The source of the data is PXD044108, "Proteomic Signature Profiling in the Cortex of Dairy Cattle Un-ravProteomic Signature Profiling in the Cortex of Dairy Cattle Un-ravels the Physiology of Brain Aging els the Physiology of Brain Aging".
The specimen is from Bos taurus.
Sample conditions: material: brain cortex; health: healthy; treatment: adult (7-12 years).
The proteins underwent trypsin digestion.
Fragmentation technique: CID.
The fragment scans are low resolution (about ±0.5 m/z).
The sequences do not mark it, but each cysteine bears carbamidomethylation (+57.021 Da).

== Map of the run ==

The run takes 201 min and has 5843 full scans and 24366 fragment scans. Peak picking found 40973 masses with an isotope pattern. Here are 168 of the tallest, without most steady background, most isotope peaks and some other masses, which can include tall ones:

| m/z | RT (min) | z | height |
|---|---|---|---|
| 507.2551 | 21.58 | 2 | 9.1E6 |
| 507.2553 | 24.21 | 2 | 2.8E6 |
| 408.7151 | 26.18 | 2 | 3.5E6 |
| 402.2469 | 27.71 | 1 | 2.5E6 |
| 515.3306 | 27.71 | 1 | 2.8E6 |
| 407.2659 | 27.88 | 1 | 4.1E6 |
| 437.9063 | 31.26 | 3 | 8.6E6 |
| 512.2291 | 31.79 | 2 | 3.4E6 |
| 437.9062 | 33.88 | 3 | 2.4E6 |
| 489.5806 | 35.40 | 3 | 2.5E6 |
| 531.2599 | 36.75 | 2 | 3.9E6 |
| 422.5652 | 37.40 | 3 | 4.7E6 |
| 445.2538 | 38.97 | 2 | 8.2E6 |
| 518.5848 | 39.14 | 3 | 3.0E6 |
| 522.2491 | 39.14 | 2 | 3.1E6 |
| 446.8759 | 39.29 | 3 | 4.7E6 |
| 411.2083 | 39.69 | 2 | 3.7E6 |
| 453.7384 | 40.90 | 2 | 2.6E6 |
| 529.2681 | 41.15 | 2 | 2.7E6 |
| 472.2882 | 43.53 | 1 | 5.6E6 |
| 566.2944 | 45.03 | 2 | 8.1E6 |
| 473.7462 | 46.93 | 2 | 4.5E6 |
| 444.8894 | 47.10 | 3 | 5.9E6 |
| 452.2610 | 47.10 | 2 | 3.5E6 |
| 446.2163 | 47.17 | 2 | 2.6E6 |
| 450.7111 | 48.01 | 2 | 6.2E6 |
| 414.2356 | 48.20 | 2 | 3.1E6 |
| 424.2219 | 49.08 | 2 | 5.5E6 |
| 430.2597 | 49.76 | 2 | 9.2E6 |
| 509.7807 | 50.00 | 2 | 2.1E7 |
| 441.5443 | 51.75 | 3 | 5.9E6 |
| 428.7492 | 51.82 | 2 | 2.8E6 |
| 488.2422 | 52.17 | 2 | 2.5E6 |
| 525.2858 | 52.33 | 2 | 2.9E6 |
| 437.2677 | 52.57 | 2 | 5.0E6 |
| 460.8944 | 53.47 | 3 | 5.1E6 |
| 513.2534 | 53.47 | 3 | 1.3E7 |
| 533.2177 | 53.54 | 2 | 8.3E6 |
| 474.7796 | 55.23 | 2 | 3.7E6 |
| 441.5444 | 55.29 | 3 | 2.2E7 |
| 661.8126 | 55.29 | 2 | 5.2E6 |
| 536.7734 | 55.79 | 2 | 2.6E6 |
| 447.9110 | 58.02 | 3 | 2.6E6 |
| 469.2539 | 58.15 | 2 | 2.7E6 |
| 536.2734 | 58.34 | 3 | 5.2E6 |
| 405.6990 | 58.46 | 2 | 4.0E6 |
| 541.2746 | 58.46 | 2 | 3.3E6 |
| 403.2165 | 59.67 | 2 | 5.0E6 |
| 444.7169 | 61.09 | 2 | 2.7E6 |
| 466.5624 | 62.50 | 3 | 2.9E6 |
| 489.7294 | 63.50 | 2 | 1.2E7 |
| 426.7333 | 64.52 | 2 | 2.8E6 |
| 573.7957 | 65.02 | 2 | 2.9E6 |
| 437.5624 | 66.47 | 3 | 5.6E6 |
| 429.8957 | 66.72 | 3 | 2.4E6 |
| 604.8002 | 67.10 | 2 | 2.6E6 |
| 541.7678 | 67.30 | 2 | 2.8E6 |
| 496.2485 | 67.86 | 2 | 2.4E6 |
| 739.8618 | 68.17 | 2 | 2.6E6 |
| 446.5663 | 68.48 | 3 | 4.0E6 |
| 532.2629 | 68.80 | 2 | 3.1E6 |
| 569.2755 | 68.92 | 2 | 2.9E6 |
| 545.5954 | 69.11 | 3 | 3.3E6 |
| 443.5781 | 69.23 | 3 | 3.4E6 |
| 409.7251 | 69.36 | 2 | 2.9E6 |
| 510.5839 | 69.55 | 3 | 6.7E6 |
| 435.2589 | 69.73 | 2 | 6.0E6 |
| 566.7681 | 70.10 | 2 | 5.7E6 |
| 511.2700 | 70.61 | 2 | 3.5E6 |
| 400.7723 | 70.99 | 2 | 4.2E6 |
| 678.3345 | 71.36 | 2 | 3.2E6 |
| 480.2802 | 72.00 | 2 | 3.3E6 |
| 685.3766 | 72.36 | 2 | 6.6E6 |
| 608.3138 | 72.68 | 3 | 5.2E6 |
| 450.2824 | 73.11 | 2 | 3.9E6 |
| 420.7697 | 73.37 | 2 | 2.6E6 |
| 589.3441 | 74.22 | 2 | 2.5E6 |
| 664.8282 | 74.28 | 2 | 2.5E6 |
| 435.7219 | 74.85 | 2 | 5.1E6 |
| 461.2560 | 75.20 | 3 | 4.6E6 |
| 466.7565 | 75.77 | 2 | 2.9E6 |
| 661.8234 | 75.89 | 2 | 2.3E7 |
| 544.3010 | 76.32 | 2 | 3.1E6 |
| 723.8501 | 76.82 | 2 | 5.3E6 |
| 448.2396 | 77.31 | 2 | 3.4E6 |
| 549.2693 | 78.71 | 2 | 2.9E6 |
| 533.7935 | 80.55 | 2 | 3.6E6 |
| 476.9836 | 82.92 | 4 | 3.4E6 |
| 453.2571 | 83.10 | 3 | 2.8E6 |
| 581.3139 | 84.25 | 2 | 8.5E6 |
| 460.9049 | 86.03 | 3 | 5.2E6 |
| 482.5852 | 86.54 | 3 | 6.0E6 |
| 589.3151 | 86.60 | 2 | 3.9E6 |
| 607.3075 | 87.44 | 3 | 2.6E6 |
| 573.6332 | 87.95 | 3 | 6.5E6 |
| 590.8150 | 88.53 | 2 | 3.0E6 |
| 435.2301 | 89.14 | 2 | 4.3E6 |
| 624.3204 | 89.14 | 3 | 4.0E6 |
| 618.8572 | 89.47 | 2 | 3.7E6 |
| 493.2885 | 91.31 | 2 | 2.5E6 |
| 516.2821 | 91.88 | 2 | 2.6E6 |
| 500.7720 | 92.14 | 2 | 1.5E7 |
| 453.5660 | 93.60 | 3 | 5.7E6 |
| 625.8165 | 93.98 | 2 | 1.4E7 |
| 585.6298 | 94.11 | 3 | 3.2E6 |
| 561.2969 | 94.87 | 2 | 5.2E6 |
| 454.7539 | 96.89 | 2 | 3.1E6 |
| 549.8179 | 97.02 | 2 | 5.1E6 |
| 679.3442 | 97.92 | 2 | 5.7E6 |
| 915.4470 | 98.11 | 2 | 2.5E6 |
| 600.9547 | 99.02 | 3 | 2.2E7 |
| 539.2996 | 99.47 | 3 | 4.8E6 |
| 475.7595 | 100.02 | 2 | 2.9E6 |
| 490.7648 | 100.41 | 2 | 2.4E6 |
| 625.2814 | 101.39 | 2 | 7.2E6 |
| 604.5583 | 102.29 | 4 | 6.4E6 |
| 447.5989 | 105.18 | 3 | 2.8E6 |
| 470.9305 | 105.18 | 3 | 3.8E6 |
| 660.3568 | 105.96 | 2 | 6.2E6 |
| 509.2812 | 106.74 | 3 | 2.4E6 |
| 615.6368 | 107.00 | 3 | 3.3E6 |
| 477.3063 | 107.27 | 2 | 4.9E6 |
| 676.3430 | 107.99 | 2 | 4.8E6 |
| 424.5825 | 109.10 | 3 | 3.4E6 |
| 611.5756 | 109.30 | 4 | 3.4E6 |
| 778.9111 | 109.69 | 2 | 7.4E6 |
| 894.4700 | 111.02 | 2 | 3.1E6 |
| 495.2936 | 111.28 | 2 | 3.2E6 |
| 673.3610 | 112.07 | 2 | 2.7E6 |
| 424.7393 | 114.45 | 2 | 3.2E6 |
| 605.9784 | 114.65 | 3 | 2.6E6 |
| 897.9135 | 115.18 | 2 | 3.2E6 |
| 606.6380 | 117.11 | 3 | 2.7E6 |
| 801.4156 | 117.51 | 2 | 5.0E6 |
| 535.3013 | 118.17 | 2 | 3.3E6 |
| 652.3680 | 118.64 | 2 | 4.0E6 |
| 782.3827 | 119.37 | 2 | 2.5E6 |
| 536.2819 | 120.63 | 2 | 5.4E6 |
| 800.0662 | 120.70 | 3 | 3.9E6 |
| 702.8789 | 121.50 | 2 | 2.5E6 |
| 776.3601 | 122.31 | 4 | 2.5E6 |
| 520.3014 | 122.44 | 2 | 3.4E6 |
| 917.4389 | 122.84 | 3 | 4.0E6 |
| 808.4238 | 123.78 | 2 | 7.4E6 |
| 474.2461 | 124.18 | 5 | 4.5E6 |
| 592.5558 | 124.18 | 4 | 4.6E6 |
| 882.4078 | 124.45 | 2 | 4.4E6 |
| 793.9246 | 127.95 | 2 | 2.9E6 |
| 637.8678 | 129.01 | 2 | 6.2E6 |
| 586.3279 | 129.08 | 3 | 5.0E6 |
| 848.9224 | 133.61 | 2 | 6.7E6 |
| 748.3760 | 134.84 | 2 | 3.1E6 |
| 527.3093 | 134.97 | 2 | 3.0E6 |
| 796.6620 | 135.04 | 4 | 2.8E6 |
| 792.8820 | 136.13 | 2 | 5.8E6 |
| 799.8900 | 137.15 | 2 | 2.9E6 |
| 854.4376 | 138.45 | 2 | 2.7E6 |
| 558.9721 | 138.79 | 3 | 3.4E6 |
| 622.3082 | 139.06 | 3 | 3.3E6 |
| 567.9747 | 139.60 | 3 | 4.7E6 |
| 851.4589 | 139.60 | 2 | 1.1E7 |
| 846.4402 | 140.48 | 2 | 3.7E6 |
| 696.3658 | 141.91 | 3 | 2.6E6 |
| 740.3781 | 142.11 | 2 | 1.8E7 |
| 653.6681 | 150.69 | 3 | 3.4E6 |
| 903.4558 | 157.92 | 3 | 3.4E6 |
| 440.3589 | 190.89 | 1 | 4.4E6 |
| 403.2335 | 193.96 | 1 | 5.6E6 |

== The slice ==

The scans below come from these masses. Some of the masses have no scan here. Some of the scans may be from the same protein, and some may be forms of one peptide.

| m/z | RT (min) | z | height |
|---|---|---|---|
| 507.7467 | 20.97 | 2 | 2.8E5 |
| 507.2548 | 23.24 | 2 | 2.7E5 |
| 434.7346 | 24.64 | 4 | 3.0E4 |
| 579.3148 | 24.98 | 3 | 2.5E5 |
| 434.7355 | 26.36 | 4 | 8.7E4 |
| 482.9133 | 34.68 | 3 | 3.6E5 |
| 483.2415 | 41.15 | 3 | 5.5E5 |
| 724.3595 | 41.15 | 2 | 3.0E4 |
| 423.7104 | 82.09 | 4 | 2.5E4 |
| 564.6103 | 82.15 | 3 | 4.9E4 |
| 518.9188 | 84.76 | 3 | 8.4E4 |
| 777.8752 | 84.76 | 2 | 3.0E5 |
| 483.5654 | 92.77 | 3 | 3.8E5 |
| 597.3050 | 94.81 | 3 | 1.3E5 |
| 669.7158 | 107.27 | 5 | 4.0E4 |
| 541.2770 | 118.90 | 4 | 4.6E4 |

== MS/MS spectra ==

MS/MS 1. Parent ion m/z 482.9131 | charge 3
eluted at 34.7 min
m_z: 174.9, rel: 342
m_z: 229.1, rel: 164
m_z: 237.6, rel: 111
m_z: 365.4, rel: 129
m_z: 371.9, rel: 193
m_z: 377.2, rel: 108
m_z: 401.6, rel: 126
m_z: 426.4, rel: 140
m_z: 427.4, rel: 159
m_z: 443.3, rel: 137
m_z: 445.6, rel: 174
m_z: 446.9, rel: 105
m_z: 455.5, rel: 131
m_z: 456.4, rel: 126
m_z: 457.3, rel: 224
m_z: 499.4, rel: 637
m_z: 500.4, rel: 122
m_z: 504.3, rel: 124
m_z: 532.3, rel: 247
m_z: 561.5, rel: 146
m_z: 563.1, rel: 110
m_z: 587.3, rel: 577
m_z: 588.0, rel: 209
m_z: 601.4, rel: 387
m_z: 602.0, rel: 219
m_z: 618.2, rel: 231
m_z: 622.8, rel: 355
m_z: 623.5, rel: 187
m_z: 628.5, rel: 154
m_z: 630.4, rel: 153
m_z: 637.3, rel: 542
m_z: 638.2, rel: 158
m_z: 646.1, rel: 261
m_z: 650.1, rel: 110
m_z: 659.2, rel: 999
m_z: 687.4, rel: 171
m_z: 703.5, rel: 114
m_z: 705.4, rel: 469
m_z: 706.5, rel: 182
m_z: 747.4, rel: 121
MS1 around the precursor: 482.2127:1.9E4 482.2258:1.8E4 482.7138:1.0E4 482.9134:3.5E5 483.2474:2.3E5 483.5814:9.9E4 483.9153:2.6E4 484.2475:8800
Peptide: LGGRDSRSGSPMAR - almost certain, 99%
Source protein: Myelin basic protein (MBP, P02687)
Peak annotations: 174.9 y1 +R; 377.2 y3 +MA; 561.5 y5 +SP; 618.2 y6 +G; 705.4 y7 +S; 532.3 y10++ +DSR; 426.4 y12+++ +GR; 445.6 y13+++ +G; 499.4 b5; 371.9 b7++ +SR; 601.4 b12++; 637.3 b13++ +A; 457.3 y4-NH3; 500.4 b5 13C; 706.5 y7 13C

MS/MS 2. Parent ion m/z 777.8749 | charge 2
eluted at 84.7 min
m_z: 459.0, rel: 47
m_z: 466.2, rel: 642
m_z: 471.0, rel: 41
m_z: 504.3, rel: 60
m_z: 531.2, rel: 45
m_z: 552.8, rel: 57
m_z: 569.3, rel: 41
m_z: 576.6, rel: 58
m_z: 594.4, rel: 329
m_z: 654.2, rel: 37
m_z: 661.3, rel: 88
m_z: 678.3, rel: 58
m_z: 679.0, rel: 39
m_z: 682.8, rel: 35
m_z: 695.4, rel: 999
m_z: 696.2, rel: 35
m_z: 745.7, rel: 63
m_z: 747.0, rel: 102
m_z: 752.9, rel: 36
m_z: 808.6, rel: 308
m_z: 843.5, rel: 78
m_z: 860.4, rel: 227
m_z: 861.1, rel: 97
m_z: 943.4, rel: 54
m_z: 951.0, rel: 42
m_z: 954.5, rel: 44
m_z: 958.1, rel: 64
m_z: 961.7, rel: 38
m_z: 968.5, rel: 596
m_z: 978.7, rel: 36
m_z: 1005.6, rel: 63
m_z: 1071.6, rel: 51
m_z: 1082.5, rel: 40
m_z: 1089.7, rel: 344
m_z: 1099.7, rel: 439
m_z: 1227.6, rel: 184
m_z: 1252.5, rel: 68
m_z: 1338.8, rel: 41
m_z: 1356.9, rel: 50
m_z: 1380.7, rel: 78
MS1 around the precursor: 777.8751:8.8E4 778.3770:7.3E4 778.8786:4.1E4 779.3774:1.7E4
Peptide: VVEQMCITQYQR - almost certain, 99%
Source protein: Major prion protein (PRNP, P10279)
Peak annotations: 466.2 y3 +YQR; 594.4 y4 +Q; 695.4 y5 +T; 808.6 y6 +I; 968.5 y7 +C; 1099.7 y8 +M; 1227.6 y9 +Q; 1356.9 y10 +E; 679.0 y10++; 747.0 b6; 860.4 b7 +I; 1089.7 b9 +TQ; 1252.5 b10 +Y; 1380.7 b11 +Q; 678.3 y5-NH3; 1082.5 y8-NH3; 1338.8 y10-H2O; 569.3 b5-H2O; 843.5 b7-NH3; 943.4 b8-H2O; 1071.6 b9-H2O

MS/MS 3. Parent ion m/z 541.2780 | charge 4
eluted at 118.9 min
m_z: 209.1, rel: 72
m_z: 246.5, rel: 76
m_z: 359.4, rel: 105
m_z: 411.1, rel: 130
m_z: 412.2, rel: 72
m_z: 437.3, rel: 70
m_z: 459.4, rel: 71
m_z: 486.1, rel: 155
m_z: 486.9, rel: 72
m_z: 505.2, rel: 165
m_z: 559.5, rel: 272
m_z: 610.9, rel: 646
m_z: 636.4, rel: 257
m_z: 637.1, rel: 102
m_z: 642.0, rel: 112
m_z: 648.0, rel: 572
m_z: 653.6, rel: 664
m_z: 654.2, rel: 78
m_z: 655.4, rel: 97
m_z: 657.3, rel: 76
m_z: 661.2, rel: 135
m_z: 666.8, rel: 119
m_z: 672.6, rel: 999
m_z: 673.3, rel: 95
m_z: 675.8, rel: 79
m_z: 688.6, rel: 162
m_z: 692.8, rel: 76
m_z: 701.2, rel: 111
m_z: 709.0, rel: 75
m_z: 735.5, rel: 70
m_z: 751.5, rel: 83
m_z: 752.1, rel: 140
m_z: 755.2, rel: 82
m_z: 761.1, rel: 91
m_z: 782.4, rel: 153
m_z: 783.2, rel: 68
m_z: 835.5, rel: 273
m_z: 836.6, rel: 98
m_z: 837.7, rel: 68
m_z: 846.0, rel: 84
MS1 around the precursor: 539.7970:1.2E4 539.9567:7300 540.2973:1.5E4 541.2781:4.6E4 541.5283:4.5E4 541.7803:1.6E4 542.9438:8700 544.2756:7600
Peptide: FGQAEKTELDAHFESLLAR - almost certain, 99%
Source protein: Endophilin-B2 (SH3GLB2, Q08DK5)
Peak annotations: 246.5 y2 +AR; 359.4 y3 +L; 559.5 y5 +SL; 688.6 y6 +E; 835.5 y7 +F; 636.4 y11++; 701.2 y12++ +E; 751.5 y13++ +T; 610.9 y16+++ +AEK; 653.6 y17+++ +Q; 672.6 y18+++ +G; 846.0 b15++; 655.4 b12-H2O++; 836.6 y7 13C

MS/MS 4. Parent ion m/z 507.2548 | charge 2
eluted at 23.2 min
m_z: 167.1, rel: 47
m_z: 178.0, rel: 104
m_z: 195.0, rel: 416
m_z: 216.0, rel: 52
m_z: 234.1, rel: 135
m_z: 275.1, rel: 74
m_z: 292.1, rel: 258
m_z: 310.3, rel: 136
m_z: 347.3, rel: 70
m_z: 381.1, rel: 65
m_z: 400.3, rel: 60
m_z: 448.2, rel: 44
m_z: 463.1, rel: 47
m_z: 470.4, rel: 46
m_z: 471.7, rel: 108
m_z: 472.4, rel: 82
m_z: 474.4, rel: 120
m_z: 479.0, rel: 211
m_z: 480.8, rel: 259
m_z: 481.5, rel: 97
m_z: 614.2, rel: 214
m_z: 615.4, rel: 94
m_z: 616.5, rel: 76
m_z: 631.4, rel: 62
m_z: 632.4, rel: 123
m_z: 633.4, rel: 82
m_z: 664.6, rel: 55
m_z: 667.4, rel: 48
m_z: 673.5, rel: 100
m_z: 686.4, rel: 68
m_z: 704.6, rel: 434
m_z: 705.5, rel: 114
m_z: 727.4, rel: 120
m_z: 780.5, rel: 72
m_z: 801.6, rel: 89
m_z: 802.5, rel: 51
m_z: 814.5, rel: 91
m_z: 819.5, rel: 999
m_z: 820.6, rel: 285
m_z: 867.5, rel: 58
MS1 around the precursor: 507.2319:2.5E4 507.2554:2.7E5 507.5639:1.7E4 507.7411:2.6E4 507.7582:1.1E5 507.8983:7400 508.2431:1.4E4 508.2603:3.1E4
Peptide: GHDAQGTLSK - almost certain, 99%
Source protein: Myelin basic protein (MBP, P02687)
Peak annotations: 234.1 y2 +SK; 347.3 y3 +L; 448.2 y4 +T; 704.6 y7 +AQG; 819.5 y8 +D; 479.0 y9++ +H; 195.0 b2 +GH; 310.3 b3 +D; 381.1 b4 +A; 667.4 b7 +QGT; 780.5 b8 +L; 867.5 b9 +S; 686.4 y7-H2O; 292.1 b3-H2O; 167.1 a2; 705.5 y7 13C; 820.6 y8 13C

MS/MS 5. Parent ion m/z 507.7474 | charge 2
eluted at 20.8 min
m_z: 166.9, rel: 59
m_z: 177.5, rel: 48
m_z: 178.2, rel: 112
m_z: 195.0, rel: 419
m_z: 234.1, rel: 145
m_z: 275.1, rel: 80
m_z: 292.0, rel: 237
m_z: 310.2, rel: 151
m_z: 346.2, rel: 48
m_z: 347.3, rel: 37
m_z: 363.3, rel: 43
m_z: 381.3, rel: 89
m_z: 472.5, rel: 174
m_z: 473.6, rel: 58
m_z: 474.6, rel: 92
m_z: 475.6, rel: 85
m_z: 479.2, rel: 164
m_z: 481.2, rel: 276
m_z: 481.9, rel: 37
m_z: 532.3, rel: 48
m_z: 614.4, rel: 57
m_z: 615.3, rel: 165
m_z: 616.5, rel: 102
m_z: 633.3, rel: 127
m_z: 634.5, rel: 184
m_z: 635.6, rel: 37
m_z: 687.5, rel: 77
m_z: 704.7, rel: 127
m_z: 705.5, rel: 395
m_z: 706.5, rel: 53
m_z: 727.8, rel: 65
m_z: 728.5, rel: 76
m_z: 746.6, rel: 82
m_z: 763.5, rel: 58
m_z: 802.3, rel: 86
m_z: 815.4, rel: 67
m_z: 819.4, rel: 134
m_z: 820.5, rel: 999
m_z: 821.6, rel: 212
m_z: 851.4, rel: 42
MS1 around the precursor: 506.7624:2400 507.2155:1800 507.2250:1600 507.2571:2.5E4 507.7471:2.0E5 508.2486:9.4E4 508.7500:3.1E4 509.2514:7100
Compared with scan 4, this peptide measures about 0.99 Da heavier. The peaks in common include scan 4's b2, b3, b4, y3 and y9++.
Peptide: GHDAQ[+0.9840]GTLSK - highly likely, 95%
Source protein: Myelin basic protein (MBP, P02687)
Peak annotations: 347.3 y3 +LSK; 634.5 y6 +Q[+0.9840]GT; 705.5 y7 +A; 820.5 y8 +D; 479.2 y9++ +H; 195.0 b2 +GH; 310.2 b3 +D; 381.3 b4 +A; 687.5 y7-H2O; 178.2 b2-NH3; 363.3 b4-H2O; 763.5 b8-H2O; 851.4 b9-NH3; 635.6 y6 13C; 706.5 y7 13C; 821.6 y8 13C

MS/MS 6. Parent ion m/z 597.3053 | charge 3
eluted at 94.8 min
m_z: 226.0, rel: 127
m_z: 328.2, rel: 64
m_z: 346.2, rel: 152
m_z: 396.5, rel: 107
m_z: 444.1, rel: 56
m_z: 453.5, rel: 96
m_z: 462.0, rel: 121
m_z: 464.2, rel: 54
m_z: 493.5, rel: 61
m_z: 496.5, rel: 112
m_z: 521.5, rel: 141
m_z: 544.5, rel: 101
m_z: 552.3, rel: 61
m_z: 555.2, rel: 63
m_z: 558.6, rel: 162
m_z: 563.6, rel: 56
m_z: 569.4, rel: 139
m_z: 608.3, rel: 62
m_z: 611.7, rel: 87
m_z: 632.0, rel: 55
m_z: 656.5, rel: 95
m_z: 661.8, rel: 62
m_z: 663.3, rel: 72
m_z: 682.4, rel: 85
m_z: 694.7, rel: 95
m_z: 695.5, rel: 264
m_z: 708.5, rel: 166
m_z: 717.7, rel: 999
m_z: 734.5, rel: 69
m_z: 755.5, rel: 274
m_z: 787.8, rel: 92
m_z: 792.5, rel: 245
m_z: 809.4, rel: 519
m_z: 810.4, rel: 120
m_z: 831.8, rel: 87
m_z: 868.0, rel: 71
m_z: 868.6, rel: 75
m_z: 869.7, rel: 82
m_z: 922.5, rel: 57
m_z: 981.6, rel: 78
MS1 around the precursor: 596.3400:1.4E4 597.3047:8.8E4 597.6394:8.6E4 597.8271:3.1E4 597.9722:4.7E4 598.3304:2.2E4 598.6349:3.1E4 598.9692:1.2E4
Peptide: [+42.0106]-ADKPDLGEINSFDKAK - almost certain, 99%
Source protein: Thymosin beta-10 (TMSB10, P21752)
Peak annotations: 346.2 y3 +KAK; 608.3 y5 +FD; 695.5 y6 +S; 809.4 y7 +N; 922.5 y8 +I; 462.0 y8++; 611.7 y11++ +LGE; 717.7 y13++ +PD; 521.5 y14+++ +K; 569.4 b5; 682.4 b6 +L; 868.6 b8 +GE; 981.6 b9 +I; 792.5 y7-NH3; 708.5 y13-H2O++; 552.3 b5-NH3; 656.5 b12-H2O++; 810.4 y7 13C

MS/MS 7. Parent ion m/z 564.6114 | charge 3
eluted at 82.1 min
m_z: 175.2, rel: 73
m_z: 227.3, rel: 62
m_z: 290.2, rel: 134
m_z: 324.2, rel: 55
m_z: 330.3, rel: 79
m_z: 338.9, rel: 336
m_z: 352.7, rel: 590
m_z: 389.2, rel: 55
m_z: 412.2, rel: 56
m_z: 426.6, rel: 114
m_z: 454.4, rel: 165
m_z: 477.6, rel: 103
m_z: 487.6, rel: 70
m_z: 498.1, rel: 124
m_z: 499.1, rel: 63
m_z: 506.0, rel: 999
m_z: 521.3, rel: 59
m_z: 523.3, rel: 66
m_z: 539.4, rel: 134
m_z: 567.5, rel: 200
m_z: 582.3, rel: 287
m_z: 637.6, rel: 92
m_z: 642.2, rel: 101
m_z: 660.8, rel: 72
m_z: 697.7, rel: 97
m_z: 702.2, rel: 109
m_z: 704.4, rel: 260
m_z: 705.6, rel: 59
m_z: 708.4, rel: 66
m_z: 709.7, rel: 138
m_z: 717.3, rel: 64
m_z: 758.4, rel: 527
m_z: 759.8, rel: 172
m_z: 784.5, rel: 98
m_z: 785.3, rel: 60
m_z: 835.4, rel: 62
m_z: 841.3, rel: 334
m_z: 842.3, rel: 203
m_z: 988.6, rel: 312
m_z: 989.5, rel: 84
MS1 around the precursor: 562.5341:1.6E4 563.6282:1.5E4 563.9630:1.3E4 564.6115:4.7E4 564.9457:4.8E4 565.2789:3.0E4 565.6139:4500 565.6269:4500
Peptide: SRPLIHFGSDYEDR - almost certain, 99%
Source protein: Major prion protein (PRNP, P10279)
Peak annotations: 175.2 y1 +R; 290.2 y2 +D; 582.3 y4 +YE; 784.5 y6 +SD; 841.3 y7 +G; 988.6 y8 +F; 454.4 b4; 567.5 b5 +I; 704.4 b6 +H; 352.7 b6++; 426.6 b7++ +F; 637.6 b11++; 702.2 b12++ +E; 759.8 b13++ +D; 412.2 y7-H2O++; 227.3 b2-NH3; 539.4 a5; 705.6 b6 13C; 785.3 y6 13C; 842.3 y7 13C; 989.5 y8 13C

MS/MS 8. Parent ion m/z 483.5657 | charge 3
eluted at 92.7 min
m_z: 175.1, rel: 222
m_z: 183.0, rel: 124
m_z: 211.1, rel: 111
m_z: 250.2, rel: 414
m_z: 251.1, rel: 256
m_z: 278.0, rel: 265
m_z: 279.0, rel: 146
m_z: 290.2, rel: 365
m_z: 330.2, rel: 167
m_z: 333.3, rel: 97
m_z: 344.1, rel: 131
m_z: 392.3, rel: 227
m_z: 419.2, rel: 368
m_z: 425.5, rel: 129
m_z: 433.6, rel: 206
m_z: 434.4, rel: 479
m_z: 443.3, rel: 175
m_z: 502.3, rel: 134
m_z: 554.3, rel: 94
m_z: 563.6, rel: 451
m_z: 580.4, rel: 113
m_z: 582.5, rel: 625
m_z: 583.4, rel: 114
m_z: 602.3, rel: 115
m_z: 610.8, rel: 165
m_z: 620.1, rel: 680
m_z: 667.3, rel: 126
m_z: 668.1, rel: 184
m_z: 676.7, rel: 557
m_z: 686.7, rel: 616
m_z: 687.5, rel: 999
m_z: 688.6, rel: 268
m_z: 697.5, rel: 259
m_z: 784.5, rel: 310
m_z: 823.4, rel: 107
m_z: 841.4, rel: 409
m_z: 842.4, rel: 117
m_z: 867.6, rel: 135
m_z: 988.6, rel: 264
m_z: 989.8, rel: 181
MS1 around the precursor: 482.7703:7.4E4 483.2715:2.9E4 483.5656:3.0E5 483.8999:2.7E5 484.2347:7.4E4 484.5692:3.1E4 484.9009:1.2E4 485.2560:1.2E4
Relative to scan 7, this peptide measures about 243.14 Da lighter. Shared peaks include that scan's y1, y2, y4, y6, y7 and y8. Moved by the same mass: that scan's b4 to 211.1 (b2 here).
Peptide: PLIHFGSDYEDR - almost certain, 99%
Source protein: Major prion protein (PRNP, P10279)
Peak annotations: 175.1 y1 +R; 290.2 y2 +D; 419.2 y3 +E; 582.5 y4 +Y; 697.5 y5 +D; 784.5 y6 +S; 841.4 y7 +G; 988.6 y8 +F; 563.6 y9++ +H; 620.1 y10++ +I; 676.7 y11++ +L; 211.1 b2 +PL; 333.3 b6++; 867.6 b8 +SD; 434.4 b8++; 554.3 y9-H2O++; 443.3 b4-H2O; 425.5 b8-H2O++; 580.4 b10++ or a5; 583.4 y4 13C; 842.4 y7 13C; 989.8 y8 13C

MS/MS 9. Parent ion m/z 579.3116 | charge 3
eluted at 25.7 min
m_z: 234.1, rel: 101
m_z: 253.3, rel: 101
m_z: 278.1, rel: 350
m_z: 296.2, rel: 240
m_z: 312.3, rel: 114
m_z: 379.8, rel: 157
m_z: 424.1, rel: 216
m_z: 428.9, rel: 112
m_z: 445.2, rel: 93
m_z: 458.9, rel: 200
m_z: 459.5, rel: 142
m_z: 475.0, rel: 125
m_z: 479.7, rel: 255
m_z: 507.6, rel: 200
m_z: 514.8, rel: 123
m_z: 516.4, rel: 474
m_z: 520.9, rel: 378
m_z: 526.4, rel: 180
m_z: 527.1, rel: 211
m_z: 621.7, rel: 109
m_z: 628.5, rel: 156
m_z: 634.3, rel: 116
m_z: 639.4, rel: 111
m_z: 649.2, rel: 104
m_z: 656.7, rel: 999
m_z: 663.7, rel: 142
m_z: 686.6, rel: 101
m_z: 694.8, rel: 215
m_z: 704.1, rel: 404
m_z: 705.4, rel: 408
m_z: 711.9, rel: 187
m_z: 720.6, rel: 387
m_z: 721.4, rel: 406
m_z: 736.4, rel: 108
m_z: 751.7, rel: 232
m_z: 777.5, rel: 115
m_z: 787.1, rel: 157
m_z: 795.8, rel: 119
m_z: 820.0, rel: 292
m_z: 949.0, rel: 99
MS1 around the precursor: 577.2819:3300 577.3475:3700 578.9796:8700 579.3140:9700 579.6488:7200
Against scan 5, this peptide measures about 721.43 Da heavier. The peaks in common include that scan's y6, y7 and y9++.
Peptide: SAHKGLKGHDAQ[+0.9840]GTLSK - highly likely, 85%
Source protein: Myelin basic protein (MBP, P02687)
Peak annotations: 234.1 y2 +SK; 253.3 y5++ +GTL; 634.3 y6 +Q[+0.9840]; 705.4 y7 +A; 479.7 y9++ +HD; 628.5 y12++ +LKG; 656.7 y13++ +G; 720.6 y14++ +K; 296.2 b3 +SAH; 424.1 b4 +K; 458.9 b9++; 516.4 b10++ +D; 795.8 b16++; 278.1 b3-H2O

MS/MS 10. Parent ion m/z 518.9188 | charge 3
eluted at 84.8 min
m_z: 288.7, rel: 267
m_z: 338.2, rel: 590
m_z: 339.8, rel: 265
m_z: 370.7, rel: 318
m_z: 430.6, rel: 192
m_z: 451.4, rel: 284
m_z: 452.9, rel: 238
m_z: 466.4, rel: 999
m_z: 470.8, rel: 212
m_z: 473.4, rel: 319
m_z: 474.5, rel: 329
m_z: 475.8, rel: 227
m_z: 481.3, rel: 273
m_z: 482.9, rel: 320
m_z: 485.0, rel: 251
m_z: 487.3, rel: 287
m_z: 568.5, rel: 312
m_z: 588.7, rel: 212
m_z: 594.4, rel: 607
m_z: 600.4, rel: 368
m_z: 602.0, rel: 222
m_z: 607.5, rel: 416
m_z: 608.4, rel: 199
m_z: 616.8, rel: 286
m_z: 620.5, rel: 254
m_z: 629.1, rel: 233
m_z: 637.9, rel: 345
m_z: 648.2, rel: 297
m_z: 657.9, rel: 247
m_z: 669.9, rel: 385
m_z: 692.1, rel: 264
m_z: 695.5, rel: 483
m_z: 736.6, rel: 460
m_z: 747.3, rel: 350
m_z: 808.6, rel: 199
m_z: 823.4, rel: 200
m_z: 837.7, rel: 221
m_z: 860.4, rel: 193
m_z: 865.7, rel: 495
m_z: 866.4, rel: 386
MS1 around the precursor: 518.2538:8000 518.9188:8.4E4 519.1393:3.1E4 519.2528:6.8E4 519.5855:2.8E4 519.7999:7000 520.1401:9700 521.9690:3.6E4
Same neutral mass as scan 2, at another charge and at about the same time. The peaks in common include that scan's b6, b7, y3, y4, y5 and y6.
Peptide: VVEQMCITQYQR - highly likely, 90%
Source protein: Major prion protein (PRNP, P10279)
Peak annotations: 466.4 y3 +YQR; 594.4 y4 +Q; 695.5 y5 +T; 808.6 y6 +I; 485.0 y7++ +C; 747.3 b6; 860.4 b7 +I; 430.6 b7++; 481.3 b8++ +T

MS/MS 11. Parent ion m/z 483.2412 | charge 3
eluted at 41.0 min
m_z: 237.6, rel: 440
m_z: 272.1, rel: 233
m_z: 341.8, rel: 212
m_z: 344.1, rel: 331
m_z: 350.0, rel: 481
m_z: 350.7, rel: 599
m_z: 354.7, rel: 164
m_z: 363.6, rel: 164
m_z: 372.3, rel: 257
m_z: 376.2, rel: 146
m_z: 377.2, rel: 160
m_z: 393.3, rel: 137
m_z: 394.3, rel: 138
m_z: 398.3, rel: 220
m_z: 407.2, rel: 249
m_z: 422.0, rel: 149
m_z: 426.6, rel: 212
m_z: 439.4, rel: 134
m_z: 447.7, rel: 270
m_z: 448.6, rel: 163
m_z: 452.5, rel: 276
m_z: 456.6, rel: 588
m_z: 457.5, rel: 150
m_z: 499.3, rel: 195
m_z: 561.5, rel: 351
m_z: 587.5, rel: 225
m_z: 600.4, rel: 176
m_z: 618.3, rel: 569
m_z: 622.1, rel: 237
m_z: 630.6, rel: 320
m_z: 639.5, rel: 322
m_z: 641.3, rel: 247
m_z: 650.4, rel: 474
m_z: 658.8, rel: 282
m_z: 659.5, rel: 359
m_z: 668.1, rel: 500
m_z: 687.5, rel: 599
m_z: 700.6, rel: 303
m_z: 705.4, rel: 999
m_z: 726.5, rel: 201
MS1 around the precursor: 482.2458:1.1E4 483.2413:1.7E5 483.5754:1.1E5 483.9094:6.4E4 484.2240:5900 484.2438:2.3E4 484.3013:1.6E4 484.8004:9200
Against scan 1, the neutral mass is about 0.98 Da heavier. The peaks in common include that scan's b5, b7++, y3, y5, y6 and y7.
Peptide: LGGRDSR[+0.9840]SGSPMAR - highly likely, 90%
Source protein: Myelin basic protein (MBP, P02687)
Peak annotations: 377.2 y3 +MAR; 561.5 y5 +SP; 618.3 y6 +G; 705.4 y7 +S; 639.5 y12++; 668.1 y13++ +G; 499.3 b5; 372.3 b7++ +SR[+0.9840]; 600.4 y6-H2O

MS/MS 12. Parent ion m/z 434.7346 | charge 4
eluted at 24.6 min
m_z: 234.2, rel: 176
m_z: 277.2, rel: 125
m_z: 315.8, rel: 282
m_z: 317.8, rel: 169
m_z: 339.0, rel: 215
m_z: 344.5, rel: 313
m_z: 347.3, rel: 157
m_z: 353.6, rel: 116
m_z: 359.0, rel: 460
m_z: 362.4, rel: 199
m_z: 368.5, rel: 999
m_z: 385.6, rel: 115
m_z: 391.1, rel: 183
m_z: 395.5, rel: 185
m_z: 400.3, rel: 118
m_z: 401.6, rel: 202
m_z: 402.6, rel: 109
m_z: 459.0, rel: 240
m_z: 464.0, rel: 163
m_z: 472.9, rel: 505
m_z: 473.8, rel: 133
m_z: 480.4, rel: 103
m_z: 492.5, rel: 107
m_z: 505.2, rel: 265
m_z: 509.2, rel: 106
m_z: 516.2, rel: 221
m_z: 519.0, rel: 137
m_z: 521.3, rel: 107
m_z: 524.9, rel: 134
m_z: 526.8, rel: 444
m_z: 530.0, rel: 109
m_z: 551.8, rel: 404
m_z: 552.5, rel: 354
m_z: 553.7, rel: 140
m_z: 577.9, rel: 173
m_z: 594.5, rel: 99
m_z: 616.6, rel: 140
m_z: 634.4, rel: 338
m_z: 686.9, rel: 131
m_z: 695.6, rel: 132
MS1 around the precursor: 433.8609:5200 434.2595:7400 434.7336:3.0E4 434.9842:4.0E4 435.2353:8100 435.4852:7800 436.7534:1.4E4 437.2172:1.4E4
The same neutral mass as scan 9, in a different charge state. Shared peaks include scan 9's b9++, y2 and y6.
Peptide: SAHKGLKGHDAQ[+0.9840]GTLSK - highly likely, 95%
Source protein: Myelin basic protein (MBP, P02687)
Peak annotations: 234.2 y2 +SK; 347.3 y3 +L; 505.2 y5 +GT; 634.4 y6 +Q[+0.9840]; 526.8 y15+++; 594.5 b6; 459.0 b9++ +KGH; 344.5 b10+++ +D; 551.8 b11++ +A; 368.5 b11+++; 616.6 b12++ +Q[+0.9840]; 695.6 b14++ +GT

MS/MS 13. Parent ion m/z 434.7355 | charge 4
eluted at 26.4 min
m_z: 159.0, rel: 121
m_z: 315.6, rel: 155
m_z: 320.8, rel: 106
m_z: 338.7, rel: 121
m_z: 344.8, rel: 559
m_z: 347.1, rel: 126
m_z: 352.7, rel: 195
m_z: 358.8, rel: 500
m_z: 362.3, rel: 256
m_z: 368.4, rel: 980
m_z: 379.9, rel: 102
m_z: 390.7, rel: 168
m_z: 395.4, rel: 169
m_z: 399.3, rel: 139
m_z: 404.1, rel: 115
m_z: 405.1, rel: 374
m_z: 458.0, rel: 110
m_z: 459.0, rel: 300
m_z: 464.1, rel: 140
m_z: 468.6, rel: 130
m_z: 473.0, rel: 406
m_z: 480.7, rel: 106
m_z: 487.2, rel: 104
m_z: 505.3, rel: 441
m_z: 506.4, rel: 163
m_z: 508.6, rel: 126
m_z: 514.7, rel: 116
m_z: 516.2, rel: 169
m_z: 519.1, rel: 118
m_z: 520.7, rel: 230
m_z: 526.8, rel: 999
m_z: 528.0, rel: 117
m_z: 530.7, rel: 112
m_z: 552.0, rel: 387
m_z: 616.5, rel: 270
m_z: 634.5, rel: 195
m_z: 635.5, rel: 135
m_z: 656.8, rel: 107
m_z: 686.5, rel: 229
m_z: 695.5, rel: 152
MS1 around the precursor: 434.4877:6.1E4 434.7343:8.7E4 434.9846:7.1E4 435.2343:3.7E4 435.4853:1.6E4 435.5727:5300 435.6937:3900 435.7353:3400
The same neutral mass as scan 9, at another charge. Shared peaks include scan 9's b9++, b10++, y6 and y13++.
Peptide: SAHKGLKGHDAQ[+0.9840]GTLSK - more likely than not, 75%; or SAHKGLKGHDAQGTLSK at M+1 - less likely, 20%
Source protein: Myelin basic protein (MBP, P02687)
Peak annotations for the leading candidate: 347.1 y3 +LSK; 505.3 y5 +GT; 634.5 y6 +Q[+0.9840]; 656.8 y13++; 526.8 y15+++ +HK; 159.0 b2 +SA; 390.7 b8++; 459.0 b9++ +H; 516.2 b10++ +D; 344.8 b10+++; 552.0 b11++ +A; 368.4 b11+++; 616.5 b12++ +Q[+0.9840]; 695.5 b14++ +GT; 487.2 y5-H2O; 686.5 b14-H2O++; 506.4 y5 13C

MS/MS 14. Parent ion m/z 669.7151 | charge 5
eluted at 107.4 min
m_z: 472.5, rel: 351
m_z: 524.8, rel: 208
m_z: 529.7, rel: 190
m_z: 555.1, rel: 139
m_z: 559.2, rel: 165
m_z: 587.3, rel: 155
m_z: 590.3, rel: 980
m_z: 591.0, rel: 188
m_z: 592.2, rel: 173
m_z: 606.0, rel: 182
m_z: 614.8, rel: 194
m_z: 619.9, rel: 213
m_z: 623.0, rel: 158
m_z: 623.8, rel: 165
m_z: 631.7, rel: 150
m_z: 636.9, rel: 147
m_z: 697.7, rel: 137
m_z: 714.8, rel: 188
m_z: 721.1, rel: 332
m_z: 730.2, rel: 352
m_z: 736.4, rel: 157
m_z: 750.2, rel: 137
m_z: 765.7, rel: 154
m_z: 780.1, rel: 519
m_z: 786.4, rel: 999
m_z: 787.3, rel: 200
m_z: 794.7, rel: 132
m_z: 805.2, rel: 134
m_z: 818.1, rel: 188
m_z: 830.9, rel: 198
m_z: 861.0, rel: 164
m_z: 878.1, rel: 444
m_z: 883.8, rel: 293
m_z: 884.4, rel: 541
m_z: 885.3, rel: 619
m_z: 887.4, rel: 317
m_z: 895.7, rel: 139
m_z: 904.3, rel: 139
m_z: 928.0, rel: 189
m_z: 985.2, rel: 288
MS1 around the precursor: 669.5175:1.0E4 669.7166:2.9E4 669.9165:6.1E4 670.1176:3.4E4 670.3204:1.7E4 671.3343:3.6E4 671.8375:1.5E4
Peptide: LGDANNFHYTNQGGSPVIEGVDDAKEMAHTR at M+1 - less likely, 30%; or LGDANNFHYTN[+0.9840]QGGSPVIEGVDDAKEMAHTR - less likely, 20%; or LGDANN[+0.9840]FHYTNQGGSPVIEGVDDAKEMAHTR - less likely, 15%; or LGDAN[+0.9840]NFHYTNQGGSPVIEGVDDAKEMAHTR - less likely, 15%
Source protein: Unconventional myosin-Va (MYO5A, G3MZH3)
Peak annotations for the leading candidate: 472.5 y8++; 587.3 y10++ +DD; 636.9 y11++ +V; 786.4 y14++ +IEG; 884.4 y16++ +PV; 590.3 y16+++; 928.0 y17++ +S; 985.2 y19++ +GG; 887.4 b17++; 878.1 b17-H2O++

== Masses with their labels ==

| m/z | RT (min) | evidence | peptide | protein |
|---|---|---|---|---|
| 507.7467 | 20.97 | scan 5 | GHDAQ[+0.9840]GTLSK | MBP |
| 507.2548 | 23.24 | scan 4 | GHDAQGTLSK | MBP |
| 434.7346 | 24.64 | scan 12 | SAHKGLKGHDAQ[+0.9840]GTLSK | MBP |
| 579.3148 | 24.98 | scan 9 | SAHKGLKGHDAQ[+0.9840]GTLSK | MBP |
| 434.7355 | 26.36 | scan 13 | SAHKGLKGHDAQ[+0.9840]GTLSK (uncertain) | MBP |
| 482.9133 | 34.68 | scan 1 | LGGRDSRSGSPMAR | MBP |
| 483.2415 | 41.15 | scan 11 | LGGRDSR[+0.9840]SGSPMAR | MBP |
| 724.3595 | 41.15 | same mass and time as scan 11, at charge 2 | LGGRDSR[+0.9840]SGSPMAR | MBP |
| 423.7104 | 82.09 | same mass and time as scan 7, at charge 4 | SRPLIHFGSDYEDR | PRNP |
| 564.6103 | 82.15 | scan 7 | SRPLIHFGSDYEDR | PRNP |
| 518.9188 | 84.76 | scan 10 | VVEQMCITQYQR | PRNP |
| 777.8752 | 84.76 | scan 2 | VVEQMCITQYQR | PRNP |
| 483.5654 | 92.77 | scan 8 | PLIHFGSDYEDR | PRNP |
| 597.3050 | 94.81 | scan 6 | [+42.0106]-ADKPDLGEINSFDKAK | TMSB10 |
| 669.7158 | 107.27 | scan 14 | LGDANNFHYTNQGGSPVIEGVDDAKEMAHTR at M+1 (uncertain) | MYO5A |
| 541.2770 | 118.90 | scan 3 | FGQAEKTELDAHFESLLAR | SH3GLB2 |

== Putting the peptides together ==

- Scans 1, 4, 5, 9, 11, 12 and 13: 3 peptides of Myelin basic protein (MBP, P02687). These scans cover residues 135-151 and 155-168 of its 169 residues.
- Scans 2, 7, 8 and 10: 3 peptides of Major prion protein (PRNP, P10279). These scans cover residues 146-159 and 220-231 of its 264 residues.